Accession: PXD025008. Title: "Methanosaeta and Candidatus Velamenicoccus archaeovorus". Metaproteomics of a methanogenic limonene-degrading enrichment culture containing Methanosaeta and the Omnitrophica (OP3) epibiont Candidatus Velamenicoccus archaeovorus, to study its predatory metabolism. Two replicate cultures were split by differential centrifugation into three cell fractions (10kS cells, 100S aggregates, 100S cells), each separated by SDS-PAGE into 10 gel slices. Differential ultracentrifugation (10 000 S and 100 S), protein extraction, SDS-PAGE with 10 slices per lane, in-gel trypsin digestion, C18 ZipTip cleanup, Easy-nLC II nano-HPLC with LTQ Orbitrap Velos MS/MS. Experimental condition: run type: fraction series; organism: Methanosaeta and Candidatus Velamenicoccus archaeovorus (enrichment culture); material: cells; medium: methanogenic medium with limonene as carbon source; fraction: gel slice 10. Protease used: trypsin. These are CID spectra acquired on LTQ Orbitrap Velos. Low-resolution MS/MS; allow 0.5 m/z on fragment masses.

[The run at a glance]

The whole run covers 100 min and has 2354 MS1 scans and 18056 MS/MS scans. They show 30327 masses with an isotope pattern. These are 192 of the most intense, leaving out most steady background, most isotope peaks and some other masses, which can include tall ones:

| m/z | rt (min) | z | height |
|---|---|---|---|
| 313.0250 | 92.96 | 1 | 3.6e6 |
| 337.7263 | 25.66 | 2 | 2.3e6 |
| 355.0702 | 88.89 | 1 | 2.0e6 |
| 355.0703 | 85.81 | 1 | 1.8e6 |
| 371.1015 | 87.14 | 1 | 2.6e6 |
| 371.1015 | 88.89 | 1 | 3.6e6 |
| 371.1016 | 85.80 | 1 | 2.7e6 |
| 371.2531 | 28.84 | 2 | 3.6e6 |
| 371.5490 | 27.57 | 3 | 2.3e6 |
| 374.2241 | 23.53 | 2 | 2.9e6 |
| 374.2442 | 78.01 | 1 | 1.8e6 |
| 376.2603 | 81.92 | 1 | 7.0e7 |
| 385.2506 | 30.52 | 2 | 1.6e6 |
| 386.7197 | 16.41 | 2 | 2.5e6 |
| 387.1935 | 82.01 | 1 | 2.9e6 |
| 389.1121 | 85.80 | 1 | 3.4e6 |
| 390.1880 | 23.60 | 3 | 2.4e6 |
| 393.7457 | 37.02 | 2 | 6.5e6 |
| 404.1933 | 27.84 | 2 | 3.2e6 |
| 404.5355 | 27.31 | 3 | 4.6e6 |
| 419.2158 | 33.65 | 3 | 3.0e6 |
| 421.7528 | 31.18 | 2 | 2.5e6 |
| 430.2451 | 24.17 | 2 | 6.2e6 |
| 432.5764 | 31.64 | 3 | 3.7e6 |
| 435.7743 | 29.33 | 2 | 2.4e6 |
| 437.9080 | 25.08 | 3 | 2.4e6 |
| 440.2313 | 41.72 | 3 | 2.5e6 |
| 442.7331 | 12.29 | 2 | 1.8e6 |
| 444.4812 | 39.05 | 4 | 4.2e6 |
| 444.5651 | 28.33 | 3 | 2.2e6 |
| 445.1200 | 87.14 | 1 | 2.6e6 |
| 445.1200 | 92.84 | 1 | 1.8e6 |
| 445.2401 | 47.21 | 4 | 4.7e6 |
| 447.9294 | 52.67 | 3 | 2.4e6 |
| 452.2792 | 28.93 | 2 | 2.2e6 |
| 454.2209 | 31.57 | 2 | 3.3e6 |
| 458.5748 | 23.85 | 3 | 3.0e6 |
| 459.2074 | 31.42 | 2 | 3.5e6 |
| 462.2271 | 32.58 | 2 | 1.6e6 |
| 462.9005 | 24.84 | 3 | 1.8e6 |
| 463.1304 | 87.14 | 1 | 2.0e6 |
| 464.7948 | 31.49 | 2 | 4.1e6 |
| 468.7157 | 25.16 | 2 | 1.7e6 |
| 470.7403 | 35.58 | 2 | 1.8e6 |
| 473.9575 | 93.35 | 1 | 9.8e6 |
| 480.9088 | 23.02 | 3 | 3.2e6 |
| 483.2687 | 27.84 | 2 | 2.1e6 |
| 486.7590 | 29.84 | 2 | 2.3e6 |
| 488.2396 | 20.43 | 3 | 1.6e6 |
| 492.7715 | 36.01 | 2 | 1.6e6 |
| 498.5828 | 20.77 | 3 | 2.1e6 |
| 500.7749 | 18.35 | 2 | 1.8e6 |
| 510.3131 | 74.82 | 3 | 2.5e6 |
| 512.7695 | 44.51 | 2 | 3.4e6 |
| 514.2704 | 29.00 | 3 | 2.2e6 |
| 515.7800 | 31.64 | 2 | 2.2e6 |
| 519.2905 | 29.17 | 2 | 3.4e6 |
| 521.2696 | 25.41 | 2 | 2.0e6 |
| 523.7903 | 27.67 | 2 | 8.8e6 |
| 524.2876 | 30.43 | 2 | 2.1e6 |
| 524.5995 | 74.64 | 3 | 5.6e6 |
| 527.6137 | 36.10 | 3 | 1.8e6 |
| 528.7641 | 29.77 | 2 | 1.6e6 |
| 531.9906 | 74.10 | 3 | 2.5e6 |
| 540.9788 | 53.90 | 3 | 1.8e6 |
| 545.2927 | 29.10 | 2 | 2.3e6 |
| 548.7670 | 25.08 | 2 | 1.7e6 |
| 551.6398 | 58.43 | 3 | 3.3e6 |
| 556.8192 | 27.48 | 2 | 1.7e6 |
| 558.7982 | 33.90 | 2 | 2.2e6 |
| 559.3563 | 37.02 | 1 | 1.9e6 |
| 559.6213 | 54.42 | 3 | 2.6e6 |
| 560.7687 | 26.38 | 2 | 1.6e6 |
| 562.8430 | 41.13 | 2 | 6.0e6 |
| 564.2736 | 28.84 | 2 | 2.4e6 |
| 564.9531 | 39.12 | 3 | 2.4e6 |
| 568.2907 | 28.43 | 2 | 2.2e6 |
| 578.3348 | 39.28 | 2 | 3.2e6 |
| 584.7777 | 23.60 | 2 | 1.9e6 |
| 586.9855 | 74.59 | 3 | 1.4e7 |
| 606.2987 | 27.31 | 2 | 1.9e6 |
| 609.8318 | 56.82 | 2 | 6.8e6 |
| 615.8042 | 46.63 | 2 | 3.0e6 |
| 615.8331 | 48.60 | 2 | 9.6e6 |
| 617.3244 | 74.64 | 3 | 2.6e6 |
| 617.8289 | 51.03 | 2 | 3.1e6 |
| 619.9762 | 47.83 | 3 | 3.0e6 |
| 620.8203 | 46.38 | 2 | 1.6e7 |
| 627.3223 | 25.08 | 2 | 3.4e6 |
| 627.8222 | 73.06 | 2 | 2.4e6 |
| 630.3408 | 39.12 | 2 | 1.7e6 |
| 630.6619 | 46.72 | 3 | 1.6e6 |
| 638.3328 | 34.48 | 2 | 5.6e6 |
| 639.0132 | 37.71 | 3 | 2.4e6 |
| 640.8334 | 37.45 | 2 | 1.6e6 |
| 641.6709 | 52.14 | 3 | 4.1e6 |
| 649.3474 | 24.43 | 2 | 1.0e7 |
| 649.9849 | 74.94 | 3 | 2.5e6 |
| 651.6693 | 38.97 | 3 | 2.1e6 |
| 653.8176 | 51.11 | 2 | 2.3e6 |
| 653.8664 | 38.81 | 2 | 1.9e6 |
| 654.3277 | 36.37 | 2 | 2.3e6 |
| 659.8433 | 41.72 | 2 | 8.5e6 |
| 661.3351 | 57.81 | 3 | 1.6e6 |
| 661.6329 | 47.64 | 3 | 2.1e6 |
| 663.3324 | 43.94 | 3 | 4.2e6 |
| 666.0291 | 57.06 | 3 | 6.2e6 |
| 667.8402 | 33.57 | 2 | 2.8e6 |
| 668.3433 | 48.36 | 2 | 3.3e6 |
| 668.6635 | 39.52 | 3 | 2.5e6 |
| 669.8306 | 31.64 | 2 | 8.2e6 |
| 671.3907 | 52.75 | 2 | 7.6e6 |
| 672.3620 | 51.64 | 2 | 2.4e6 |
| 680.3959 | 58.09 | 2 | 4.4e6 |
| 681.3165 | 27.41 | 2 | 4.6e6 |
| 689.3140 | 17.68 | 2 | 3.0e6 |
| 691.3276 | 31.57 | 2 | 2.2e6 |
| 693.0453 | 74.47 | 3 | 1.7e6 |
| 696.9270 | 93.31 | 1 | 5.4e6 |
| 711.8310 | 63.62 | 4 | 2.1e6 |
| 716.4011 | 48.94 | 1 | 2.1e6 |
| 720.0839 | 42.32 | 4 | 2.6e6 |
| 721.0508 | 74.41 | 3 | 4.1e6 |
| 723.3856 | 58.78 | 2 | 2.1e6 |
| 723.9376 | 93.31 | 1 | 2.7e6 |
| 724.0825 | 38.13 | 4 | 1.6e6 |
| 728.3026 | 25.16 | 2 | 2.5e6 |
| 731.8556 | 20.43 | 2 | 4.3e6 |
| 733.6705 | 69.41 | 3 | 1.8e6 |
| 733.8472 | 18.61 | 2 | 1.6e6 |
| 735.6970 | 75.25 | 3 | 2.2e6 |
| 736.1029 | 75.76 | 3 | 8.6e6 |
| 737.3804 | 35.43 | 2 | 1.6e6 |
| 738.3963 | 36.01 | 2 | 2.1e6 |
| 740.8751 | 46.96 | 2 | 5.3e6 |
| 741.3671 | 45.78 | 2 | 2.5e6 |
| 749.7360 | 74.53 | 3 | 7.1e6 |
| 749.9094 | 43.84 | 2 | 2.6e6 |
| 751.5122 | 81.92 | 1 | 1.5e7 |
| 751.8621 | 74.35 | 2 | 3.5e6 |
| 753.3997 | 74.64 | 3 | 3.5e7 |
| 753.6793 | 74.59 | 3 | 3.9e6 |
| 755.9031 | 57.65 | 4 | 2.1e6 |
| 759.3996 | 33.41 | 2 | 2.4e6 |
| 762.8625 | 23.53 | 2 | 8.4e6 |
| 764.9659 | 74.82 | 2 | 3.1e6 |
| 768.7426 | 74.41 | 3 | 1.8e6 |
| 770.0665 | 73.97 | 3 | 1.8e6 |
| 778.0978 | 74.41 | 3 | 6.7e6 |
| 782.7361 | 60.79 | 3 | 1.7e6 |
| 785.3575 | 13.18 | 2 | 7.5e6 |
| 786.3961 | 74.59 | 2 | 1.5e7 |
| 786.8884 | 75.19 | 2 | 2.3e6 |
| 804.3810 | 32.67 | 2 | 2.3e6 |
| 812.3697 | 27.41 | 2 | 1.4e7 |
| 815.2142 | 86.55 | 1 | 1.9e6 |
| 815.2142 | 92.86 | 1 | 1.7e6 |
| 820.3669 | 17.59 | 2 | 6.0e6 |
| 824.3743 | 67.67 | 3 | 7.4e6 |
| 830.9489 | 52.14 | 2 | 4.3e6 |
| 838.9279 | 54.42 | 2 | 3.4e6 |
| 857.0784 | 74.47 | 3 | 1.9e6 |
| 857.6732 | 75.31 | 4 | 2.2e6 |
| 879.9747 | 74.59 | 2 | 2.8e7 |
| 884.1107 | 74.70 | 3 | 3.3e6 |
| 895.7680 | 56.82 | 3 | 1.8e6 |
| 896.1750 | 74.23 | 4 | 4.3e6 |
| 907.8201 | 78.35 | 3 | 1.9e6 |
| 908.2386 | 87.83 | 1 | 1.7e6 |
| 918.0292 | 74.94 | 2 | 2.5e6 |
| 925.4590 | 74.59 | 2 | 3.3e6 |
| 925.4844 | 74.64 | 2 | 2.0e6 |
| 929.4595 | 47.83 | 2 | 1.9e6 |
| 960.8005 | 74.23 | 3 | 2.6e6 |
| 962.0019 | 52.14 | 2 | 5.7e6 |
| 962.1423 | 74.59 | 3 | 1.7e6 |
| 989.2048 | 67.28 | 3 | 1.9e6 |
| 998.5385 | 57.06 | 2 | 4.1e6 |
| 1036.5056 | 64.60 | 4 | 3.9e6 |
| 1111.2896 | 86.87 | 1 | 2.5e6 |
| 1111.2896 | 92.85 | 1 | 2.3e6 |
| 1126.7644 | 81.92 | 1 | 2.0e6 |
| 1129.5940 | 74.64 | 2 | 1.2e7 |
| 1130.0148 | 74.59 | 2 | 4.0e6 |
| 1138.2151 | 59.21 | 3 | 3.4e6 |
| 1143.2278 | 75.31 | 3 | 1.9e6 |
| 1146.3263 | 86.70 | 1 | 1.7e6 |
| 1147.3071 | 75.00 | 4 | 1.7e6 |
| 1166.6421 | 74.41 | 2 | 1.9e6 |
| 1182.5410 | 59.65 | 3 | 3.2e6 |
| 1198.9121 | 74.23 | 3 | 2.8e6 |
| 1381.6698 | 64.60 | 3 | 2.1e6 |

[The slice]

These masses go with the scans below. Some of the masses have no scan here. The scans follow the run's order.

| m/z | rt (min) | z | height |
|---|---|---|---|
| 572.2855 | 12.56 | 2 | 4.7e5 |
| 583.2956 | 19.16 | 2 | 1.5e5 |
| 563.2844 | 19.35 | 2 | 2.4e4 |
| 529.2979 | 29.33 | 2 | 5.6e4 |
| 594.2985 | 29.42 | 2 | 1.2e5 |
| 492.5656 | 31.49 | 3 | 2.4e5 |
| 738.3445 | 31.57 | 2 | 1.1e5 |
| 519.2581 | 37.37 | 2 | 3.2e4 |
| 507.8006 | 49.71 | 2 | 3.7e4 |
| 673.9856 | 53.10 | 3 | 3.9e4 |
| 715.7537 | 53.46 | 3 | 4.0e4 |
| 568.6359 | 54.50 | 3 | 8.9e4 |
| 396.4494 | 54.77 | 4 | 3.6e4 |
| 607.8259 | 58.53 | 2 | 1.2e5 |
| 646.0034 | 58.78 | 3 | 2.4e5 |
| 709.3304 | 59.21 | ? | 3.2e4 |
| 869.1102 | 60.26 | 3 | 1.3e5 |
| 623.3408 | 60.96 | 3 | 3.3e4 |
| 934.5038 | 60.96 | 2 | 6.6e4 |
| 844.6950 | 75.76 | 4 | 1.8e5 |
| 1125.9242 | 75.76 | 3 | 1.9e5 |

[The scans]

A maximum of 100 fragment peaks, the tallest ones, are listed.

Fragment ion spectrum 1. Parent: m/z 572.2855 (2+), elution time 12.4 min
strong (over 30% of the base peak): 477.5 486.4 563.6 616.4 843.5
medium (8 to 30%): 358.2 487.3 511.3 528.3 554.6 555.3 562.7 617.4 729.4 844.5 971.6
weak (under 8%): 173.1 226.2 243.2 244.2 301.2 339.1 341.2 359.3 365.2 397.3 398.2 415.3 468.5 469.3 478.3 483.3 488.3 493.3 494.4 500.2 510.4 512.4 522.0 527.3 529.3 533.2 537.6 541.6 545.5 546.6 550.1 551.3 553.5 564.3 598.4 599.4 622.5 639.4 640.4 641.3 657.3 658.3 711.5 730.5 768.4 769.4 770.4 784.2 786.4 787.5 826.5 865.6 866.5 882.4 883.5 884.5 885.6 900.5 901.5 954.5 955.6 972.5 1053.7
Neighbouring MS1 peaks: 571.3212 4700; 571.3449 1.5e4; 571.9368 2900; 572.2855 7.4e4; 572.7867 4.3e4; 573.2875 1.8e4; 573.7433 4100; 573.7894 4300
Proposed peptide: TAQNLEENPK
Chance of being right: 0.99
Labelled peaks: b2 = 173.1; y2 = 244.2; b3 = 301.2; y3-NH3 = 341.2; y3 = 358.2; y3 13C = 359.3; b4-NH3 = 398.2; b4 = 415.3; y8-H2O(2+) = 477.5; y8(2+) = 486.4; y4 = 487.3; y4 13C = 488.3; b5-H2O = 510.4; b5-NH3 = 511.3; b5-NH3 13C = 512.4; y9(2+) = 522.0; b5 = 528.3; b5 13C = 529.3; prec-H2O(2+) = 563.6; y5-H2O = 598.4; y5 = 616.4; y5 13C = 617.4; b6-H2O = 639.4; b6-NH3 = 640.4; b6-NH3 13C = 641.3; b6 = 657.3; b6 13C = 658.3; y6 = 729.4; y6 13C = 730.5; b7-H2O = 768.4; b7-NH3 = 769.4; b7-NH3 13C = 770.4; b7 = 786.4; b7 13C = 787.5; y7 = 843.5; y7 13C = 844.5; b8-H2O = 882.4; b8-NH3 = 883.5; b8-NH3 13C = 884.5; b8 = 900.5; b8 13C = 901.5; y8-NH3 = 954.5; y8-NH3 13C = 955.6; y8 = 971.6; y8 13C = 972.5

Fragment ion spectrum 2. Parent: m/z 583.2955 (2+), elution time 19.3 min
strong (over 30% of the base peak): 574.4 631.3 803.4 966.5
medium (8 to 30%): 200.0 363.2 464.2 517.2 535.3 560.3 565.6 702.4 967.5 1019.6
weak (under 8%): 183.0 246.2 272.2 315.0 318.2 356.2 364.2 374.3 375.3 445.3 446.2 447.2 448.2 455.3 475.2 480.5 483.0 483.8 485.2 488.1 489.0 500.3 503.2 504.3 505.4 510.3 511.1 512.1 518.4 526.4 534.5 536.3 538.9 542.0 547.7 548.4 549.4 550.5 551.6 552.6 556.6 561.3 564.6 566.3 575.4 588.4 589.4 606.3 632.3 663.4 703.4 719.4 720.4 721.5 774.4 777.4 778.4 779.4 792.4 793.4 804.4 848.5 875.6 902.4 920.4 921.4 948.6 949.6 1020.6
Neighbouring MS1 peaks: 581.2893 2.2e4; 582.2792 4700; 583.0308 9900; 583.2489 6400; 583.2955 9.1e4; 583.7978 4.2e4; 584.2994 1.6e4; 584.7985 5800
Proposed peptide: AQYTAADAQVK
Chance of being right: 0.99
Labelled peaks: b2-NH3 = 183.0; b2 = 200.0; y2 = 246.2; b3 = 363.2; b3 13C = 364.2; y3 = 374.3; y4 = 445.3; b4 = 464.2; y9(2+) = 483.8; b5-H2O = 517.2; b5 = 535.3; b5 13C = 536.3; y5 = 560.3; y5 13C = 561.3; prec-H2O(2+) = 574.4; b6 = 606.3; y6 = 631.3; y6 13C = 632.3; y7 = 702.4; b7 = 721.5; b8 = 792.4; b8 13C = 793.4; y8 = 803.4; y8 13C = 804.4; b9 = 920.4; b9 13C = 921.4; y9-H2O = 948.6; y9 = 966.5; y9 13C = 967.5; b10 = 1019.6; b10 13C = 1020.6

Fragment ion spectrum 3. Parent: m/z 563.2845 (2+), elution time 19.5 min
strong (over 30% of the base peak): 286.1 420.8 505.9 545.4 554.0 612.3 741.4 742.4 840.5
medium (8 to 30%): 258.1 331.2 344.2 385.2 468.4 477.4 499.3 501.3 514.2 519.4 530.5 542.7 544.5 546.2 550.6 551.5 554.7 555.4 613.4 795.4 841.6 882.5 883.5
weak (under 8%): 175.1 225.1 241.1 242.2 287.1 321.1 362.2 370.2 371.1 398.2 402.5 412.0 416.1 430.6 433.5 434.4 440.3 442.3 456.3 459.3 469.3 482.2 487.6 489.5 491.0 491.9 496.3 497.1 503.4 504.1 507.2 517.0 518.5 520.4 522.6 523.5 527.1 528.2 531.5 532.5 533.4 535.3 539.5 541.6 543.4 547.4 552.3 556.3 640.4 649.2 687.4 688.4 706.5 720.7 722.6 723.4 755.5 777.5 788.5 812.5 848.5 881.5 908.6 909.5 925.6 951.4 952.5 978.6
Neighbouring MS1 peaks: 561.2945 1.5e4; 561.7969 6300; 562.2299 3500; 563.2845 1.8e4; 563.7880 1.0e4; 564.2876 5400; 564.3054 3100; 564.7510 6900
Proposed peptide: DGLVEGSHGVR
Chance of being right: 0.98
Labelled peaks: y1 = 175.1; a3 = 258.1; b3 = 286.1; y3 = 331.2; b4 = 385.2; y8(2+) = 420.8; y4 = 468.4; y4 13C = 469.3; y9(2+) = 477.4; b5-H2O = 496.3; y10(2+) = 505.9; b5 = 514.2; prec-H2O(2+) = 554.0; y5 = 555.4; y5 13C = 556.3; y6 = 612.3; y6 13C = 613.4; b7-H2O = 640.4; y7-H2O = 723.4; y7 = 741.4; y7 13C = 742.4; b8-H2O = 777.5; b8 = 795.4; y8 = 840.5; y8 13C = 841.6; b10 = 951.4

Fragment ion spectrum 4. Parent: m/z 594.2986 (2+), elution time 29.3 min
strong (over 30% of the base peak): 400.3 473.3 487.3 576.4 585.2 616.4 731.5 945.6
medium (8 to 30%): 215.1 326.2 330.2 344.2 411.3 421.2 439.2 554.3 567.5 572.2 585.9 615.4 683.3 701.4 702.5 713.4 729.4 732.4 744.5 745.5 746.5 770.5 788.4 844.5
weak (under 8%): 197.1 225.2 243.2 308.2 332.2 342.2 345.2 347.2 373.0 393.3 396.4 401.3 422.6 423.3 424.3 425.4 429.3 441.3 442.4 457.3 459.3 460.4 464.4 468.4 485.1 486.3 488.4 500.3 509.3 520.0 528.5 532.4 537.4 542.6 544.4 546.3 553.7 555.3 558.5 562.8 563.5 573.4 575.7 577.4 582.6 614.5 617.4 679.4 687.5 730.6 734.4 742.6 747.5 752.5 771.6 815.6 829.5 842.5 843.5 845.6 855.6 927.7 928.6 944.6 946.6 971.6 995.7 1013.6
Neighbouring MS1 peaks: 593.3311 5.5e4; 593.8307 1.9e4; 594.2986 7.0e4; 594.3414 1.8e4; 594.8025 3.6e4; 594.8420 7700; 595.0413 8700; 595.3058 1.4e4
Proposed peptide: EITLDESPQR
Chance of being right: 0.99
Labelled peaks: a2 = 215.1; b2-H2O = 225.2; b2 = 243.2; b3-H2O = 326.2; b3 = 344.2; y3 = 400.3; y3 13C = 401.3; b4-H2O = 439.2; b4 = 457.3; y8(2+) = 473.3; y4 = 487.3; y4 13C = 488.4; b5-H2O = 554.3; b5-H2O 13C = 555.3; prec-H2O(2+) = 585.2; y5 = 616.4; y5 13C = 617.4; b6-H2O = 683.3; b6 = 701.4; y6-H2O = 713.4; y6 = 731.5; y6 13C = 732.4; b7-H2O = 770.5; b7-H2O 13C = 771.6; b7 = 788.4; y7 = 844.5; y7 13C = 845.6; y8 = 945.6; y8 13C = 946.6; b9 = 1013.6

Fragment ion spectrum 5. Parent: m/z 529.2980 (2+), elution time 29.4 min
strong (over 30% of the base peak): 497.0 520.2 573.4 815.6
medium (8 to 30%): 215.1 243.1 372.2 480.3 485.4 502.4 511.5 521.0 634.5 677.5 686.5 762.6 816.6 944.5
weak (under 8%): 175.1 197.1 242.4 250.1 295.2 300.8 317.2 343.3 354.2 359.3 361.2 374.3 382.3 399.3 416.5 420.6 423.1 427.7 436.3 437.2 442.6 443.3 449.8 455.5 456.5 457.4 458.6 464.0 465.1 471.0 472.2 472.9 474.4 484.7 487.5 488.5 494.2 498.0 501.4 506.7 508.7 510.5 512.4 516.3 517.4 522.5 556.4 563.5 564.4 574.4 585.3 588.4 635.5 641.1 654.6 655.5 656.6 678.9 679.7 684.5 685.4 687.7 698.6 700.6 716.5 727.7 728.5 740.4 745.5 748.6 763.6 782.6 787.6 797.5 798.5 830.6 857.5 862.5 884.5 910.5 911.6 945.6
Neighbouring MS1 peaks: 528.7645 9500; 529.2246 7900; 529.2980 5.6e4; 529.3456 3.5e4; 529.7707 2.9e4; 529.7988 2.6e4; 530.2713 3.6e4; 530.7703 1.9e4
Proposed peptide: IEEIAQNLK
Chance of being right: 0.99
Labelled peaks: a2 = 215.1; b2 = 243.1; b3-H2O = 354.2; b3 = 372.2; y3 = 374.3; b4 = 485.4; y4 = 502.4; prec-H2O(2+) = 520.2; y5 = 573.4; y5 13C = 574.4; b6 = 684.5; b6 13C = 685.4; y6 = 686.5; y6 13C = 687.7; y7-H2O = 797.5; y7 = 815.6; y7 13C = 816.6; b8 = 911.6; y8 = 944.5; y8 13C = 945.6

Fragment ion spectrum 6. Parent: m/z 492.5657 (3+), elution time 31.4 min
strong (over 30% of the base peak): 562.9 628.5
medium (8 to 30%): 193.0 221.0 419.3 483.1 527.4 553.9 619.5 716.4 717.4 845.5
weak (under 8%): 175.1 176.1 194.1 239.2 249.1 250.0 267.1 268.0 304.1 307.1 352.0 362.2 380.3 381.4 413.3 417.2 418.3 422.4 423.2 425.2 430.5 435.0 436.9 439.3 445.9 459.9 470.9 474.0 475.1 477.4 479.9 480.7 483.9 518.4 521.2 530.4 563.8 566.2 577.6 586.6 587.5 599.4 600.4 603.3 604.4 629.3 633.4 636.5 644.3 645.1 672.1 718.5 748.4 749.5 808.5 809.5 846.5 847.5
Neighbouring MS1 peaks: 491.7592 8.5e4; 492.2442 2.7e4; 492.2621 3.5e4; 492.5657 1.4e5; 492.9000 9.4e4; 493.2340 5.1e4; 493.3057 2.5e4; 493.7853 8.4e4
Proposed peptide: GYMAYEKDTLER
Chance of being right: 0.99
Labelled peaks: a2 = 193.0; b2 = 221.0; y2 = 304.1; y3 = 417.2; y3 13C = 418.3; y10(3+) = 419.3; b4 = 423.2; y7(2+) = 445.9; b8(2+) = 479.9; y8(2+) = 527.4; b9(2+) = 530.4; y9-H2O(2+) = 553.9; y9(2+) = 562.9; y10-H2O(2+) = 619.5; y10(2+) = 628.5; y5 = 633.4

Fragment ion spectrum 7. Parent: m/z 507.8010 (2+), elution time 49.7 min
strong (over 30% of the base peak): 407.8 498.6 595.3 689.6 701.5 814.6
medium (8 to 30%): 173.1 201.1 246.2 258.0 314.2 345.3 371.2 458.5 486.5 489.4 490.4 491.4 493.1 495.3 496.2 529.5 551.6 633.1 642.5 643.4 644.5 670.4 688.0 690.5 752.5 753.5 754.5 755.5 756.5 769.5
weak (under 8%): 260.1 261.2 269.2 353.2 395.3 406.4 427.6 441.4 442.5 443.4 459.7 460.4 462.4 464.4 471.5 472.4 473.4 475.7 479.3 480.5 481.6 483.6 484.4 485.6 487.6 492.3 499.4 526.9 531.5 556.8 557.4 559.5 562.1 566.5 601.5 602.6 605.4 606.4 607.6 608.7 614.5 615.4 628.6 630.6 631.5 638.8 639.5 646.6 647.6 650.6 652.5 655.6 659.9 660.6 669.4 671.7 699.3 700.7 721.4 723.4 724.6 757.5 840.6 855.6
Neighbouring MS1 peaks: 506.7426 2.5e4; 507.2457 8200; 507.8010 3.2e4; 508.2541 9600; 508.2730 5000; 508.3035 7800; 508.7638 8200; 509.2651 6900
Proposed peptide: SLIGDALVAR
Chance of being right: 0.99
Labelled peaks: a2 = 173.1; b2 = 201.1; y2 = 246.2; b3 = 314.2; y3 = 345.3; b4-H2O = 353.2; b4 = 371.2; y8(2+) = 407.8; y4 = 458.5; b5 = 486.5; b5 13C = 487.6; prec-H2O(2+) = 498.6; y5 = 529.5; b6 = 557.4; b7 = 670.4; y7 = 701.5; b8 = 769.5; y8 = 814.6; b9 = 840.6

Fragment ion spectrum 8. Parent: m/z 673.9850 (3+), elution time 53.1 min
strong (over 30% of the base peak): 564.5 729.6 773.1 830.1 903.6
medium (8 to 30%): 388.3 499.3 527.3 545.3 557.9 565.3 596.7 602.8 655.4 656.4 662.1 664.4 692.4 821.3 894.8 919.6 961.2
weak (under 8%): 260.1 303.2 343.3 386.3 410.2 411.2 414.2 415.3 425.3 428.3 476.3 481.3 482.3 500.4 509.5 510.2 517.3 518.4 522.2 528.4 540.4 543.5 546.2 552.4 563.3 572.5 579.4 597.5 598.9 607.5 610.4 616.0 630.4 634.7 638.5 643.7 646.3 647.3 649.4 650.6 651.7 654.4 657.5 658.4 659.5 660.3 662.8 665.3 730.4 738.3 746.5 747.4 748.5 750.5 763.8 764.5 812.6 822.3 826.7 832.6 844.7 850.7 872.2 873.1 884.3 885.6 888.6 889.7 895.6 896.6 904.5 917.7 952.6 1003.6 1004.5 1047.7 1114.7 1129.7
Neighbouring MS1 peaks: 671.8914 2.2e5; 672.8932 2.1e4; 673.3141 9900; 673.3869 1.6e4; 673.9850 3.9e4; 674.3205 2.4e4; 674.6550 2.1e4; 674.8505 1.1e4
Proposed peptide: VDFNSPMDPSGNILDDKR
Chance of being right: 0.95
Labelled peaks: y2 = 303.2; b4 = 476.3; b5-H2O = 545.3; y10(2+) = 557.9; b5 = 563.3; y16(3+) = 602.8; y5 = 646.3; y13(2+) = 729.6; y14(2+) = 773.1; y15-NH3(2+) or y15-H2O(2+) = 821.3; y15(2+) = 830.1; y16-H2O(2+) or y16-NH3(2+) = 894.8; y16(2+) = 903.6; y17(2+) = 961.2; y10 = 1114.7

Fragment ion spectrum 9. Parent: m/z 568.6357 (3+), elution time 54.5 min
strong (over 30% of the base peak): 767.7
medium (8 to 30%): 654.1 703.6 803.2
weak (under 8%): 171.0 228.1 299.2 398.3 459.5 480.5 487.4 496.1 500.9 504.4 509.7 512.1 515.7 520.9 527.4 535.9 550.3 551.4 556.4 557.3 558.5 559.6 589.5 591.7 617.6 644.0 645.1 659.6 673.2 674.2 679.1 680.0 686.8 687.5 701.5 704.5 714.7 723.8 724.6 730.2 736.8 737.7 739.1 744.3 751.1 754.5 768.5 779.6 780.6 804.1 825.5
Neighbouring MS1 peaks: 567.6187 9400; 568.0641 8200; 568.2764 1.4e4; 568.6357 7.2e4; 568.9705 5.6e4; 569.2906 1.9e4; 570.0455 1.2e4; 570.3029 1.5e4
Proposed peptide: VAGAVEFLDDAALKER
Chance of being right: 0.98
Labelled peaks: b4 = 299.2; y10(2+) = 589.5; y11(2+) = 654.1; y12(2+) = 703.6; y13(2+) = 739.1; y14(2+) = 767.7; y15(2+) = 803.2

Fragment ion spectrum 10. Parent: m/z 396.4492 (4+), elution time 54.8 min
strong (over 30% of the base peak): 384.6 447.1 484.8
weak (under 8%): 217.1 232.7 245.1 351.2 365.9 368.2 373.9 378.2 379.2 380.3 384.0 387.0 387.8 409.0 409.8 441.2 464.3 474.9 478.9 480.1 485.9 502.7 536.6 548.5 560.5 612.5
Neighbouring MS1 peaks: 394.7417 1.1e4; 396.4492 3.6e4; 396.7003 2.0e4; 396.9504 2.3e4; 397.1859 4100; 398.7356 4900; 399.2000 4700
Proposed peptide: MLDKFMSEHLFGK
Chance of being right: 0.99
Labelled peaks: a2 = 217.1; y3 = 351.2; y11(3+) = 447.1; y8(2+) = 474.9; y12(3+) = 484.8; y9(2+) = 548.5; b9(2+) = 560.5

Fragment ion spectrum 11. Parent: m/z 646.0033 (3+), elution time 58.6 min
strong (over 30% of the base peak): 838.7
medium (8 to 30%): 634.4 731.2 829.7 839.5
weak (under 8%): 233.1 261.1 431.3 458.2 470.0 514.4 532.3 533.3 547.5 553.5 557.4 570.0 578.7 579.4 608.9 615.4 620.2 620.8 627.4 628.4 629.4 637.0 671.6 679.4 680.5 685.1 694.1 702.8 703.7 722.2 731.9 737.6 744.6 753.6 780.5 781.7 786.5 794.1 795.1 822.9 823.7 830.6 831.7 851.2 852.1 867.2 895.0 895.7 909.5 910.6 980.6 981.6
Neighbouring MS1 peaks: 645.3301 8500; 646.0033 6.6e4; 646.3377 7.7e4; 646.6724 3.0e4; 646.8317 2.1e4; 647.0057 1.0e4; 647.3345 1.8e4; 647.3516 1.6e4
Proposed peptide: FLSQPFHVAETFTGVAGK
Chance of being right: 0.99
Labelled peaks: a2 = 233.1; b2 = 261.1; y5 = 431.3; y6 = 532.3; y6 13C = 533.3; b11(2+) = 629.4; y7 = 679.4; y7 13C = 680.5; y14(2+) = 731.2; b13(2+) = 753.6; y8 = 780.5; y8 13C = 781.7; y15(2+) = 795.1; y16-H2O(2+) = 829.7; y16(2+) = 838.7; y9 = 909.5; y9 13C = 910.6; y10 = 980.6; y10 13C = 981.6

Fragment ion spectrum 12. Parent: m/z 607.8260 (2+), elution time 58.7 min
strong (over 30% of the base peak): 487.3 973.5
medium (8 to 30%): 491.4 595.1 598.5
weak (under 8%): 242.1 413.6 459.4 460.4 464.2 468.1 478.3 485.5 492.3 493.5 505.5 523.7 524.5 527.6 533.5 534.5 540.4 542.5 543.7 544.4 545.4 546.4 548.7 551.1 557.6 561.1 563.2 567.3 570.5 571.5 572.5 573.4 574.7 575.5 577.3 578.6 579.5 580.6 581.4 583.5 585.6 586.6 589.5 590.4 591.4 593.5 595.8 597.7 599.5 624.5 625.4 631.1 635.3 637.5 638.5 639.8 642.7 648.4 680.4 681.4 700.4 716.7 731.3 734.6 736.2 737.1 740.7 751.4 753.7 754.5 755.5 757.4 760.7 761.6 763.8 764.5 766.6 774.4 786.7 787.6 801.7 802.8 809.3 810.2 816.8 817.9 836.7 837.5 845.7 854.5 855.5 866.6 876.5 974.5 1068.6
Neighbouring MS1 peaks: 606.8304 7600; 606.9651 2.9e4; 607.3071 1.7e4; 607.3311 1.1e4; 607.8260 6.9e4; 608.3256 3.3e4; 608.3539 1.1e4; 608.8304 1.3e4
Proposed peptide: AGIPDLALDMAK
Chance of being right: 0.99
Labelled peaks: b3 = 242.1; y4 = 464.2; y9(2+) = 487.3; b6 = 567.3; y5 = 577.3; prec-H2O(2+) = 598.5; b7 = 638.5; y6 = 648.4; b8 = 751.4; y7 = 761.6; y9 = 973.5; y9 13C = 974.5

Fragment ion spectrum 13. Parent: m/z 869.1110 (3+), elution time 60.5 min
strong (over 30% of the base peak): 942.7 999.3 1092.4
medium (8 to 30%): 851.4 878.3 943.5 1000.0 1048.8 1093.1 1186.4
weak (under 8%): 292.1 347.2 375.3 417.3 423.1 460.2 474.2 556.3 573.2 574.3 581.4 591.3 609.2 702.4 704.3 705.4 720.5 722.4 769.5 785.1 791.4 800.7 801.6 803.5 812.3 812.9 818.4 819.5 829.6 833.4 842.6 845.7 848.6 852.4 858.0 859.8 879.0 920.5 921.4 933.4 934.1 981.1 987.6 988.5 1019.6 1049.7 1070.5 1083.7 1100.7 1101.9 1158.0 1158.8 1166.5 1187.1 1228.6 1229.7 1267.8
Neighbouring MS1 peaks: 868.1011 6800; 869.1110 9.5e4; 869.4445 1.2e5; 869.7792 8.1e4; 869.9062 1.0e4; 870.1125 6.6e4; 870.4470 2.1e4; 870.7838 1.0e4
Proposed peptide: SFGMSVIEPGTTAVQLPTKEDLER
Chance of being right: 0.99
Labelled peaks: b3 = 292.1; b6-H2O = 591.3; b6 = 609.2; b7-H2O = 704.3; b7-H2O 13C = 705.4; b7 = 722.4; y22(3+) = 791.4; y15(2+) = 829.6; b8-H2O = 833.4; b8 = 851.4; b8 13C = 852.4; y16(2+) = 878.3; a9 = 920.5; y17(2+) = 942.7; y18(2+) = 999.3; y19(2+) = 1048.8; y20(2+) = 1092.4; y9 = 1100.7; y9 13C = 1101.9; y22(2+) = 1186.4

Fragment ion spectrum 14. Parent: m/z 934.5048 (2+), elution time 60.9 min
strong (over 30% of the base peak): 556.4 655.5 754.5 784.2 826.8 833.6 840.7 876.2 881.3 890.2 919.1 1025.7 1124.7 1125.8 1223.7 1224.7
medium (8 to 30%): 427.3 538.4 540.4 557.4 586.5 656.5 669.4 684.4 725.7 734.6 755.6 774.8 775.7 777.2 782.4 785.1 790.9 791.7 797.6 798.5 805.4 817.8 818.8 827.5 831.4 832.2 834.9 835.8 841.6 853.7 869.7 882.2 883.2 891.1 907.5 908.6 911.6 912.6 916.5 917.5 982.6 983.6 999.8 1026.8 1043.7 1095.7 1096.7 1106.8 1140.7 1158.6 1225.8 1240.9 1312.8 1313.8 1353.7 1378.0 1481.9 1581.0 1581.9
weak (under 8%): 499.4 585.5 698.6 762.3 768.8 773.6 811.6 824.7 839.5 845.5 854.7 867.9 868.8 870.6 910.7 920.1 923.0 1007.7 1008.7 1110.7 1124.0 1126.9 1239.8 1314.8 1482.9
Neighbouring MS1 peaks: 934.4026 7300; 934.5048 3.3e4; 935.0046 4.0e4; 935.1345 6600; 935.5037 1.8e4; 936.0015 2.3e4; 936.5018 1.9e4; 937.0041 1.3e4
Proposed peptide: GKEAGLPSELIEEQVVVA
Chance of being right: 0.95
Labelled peaks: b6-H2O = 538.4; b6 = 556.4; b6 13C = 557.4; y7 = 773.6; b16(2+) = 840.7; b17(2+) = 890.2; b10 = 982.6; b10 13C = 983.6; y9 = 999.8; b11 = 1095.7; b11 13C = 1096.7; y10-H2O = 1110.7; y12 = 1312.8; y12 13C = 1313.8; b13 = 1353.7; b14 = 1481.9; b15 = 1581.0; b15 13C = 1581.9

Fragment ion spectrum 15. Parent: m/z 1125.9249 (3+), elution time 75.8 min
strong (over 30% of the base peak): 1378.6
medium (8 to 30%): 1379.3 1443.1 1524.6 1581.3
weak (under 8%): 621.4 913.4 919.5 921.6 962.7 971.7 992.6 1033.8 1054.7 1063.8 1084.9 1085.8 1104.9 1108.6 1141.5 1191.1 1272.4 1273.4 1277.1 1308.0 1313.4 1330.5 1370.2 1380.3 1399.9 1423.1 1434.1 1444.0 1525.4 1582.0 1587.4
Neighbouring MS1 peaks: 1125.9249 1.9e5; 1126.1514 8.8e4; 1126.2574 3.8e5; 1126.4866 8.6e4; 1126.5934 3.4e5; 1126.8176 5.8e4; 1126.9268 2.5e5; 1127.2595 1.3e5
Proposed peptide: SQIYEPDYVIVQDVTLLDVVDVASGLKPDGK
Chance of being right: 0.90
Labelled peaks: b5 = 621.4; y26(3+) = 919.5; y21(2+) = 1084.9; y22(2+) = 1141.5; y23(2+) = 1191.1; y26(2+) = 1378.6; y27(2+) = 1443.1; y28(2+) = 1524.6; y29(2+) = 1581.3

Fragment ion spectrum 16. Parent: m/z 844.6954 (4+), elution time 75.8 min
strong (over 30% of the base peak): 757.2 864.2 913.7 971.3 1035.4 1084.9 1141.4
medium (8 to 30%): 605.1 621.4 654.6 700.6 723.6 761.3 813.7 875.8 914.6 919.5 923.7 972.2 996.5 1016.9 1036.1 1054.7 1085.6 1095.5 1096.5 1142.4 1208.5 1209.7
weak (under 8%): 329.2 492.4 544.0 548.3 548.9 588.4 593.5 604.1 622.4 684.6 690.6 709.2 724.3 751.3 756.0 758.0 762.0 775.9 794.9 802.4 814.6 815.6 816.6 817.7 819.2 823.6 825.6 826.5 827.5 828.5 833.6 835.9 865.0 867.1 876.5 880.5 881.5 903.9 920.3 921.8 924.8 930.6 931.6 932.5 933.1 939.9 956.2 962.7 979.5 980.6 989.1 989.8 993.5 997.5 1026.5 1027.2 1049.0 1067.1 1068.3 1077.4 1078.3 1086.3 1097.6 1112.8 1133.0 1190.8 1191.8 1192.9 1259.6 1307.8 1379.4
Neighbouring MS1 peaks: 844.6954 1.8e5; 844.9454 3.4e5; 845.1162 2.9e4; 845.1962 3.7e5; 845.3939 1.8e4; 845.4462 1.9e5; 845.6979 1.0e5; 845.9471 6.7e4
Same neutral mass as scan 15, in a different charge state and at about the same time. Shared peaks include that scan's b5, y21(2+), y22(2+) and y26(3+).
Proposed peptide: SQIYEPDYVIVQDVTLLDVVDVASGLKPDGK
Chance of being right: 0.99
Labelled peaks: b3 = 329.2; b10(2+) = 605.1; b5 = 621.4; b5 13C = 622.4; b11(2+) = 654.6; y14(2+) = 700.6; y21(3+) = 723.6; y15(2+) = 757.2; y22(3+) = 761.3; y16(2+) = 813.7; y17(2+) = 864.2; b15(2+) = 875.8; y18(2+) = 913.7; y26(3+) = 919.5; b16-H2O(2+) = 923.7; y19(2+) or y10 = 971.3; b8 = 996.5; b8 13C = 997.5; y28(3+) = 1016.9; y20(2+) = 1035.4; y21(2+) = 1084.9; b9 = 1095.5; b9 13C = 1096.5; y22(2+) = 1141.4; b10 = 1208.5; b10 13C = 1209.7; b11 = 1307.8

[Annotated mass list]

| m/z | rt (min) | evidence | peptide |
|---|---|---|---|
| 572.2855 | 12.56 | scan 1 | TAQNLEENPK |
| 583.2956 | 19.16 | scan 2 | AQYTAADAQVK |
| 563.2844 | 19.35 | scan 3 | DGLVEGSHGVR |
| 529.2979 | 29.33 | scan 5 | IEEIAQNLK |
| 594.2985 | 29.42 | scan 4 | EITLDESPQR |
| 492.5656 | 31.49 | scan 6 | GYMAYEKDTLER |
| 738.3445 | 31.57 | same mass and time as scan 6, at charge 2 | GYMAYEKDTLER |
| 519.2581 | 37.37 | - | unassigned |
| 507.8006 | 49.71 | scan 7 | SLIGDALVAR |
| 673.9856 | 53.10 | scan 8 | VDFNSPMDPSGNILDDKR |
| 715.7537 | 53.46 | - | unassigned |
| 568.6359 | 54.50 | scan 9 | VAGAVEFLDDAALKER |
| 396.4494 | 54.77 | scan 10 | MLDKFMSEHLFGK |
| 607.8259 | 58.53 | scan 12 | AGIPDLALDMAK |
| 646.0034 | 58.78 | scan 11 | FLSQPFHVAETFTGVAGK |
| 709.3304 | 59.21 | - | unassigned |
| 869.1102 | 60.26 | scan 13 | SFGMSVIEPGTTAVQLPTKEDLER |
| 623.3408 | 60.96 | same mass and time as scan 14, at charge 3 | GKEAGLPSELIEEQVVVA |
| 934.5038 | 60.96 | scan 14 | GKEAGLPSELIEEQVVVA |
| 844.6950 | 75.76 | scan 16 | SQIYEPDYVIVQDVTLLDVVDVASGLKPDGK |
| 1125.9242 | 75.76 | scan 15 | SQIYEPDYVIVQDVTLLDVVDVASGLKPDGK |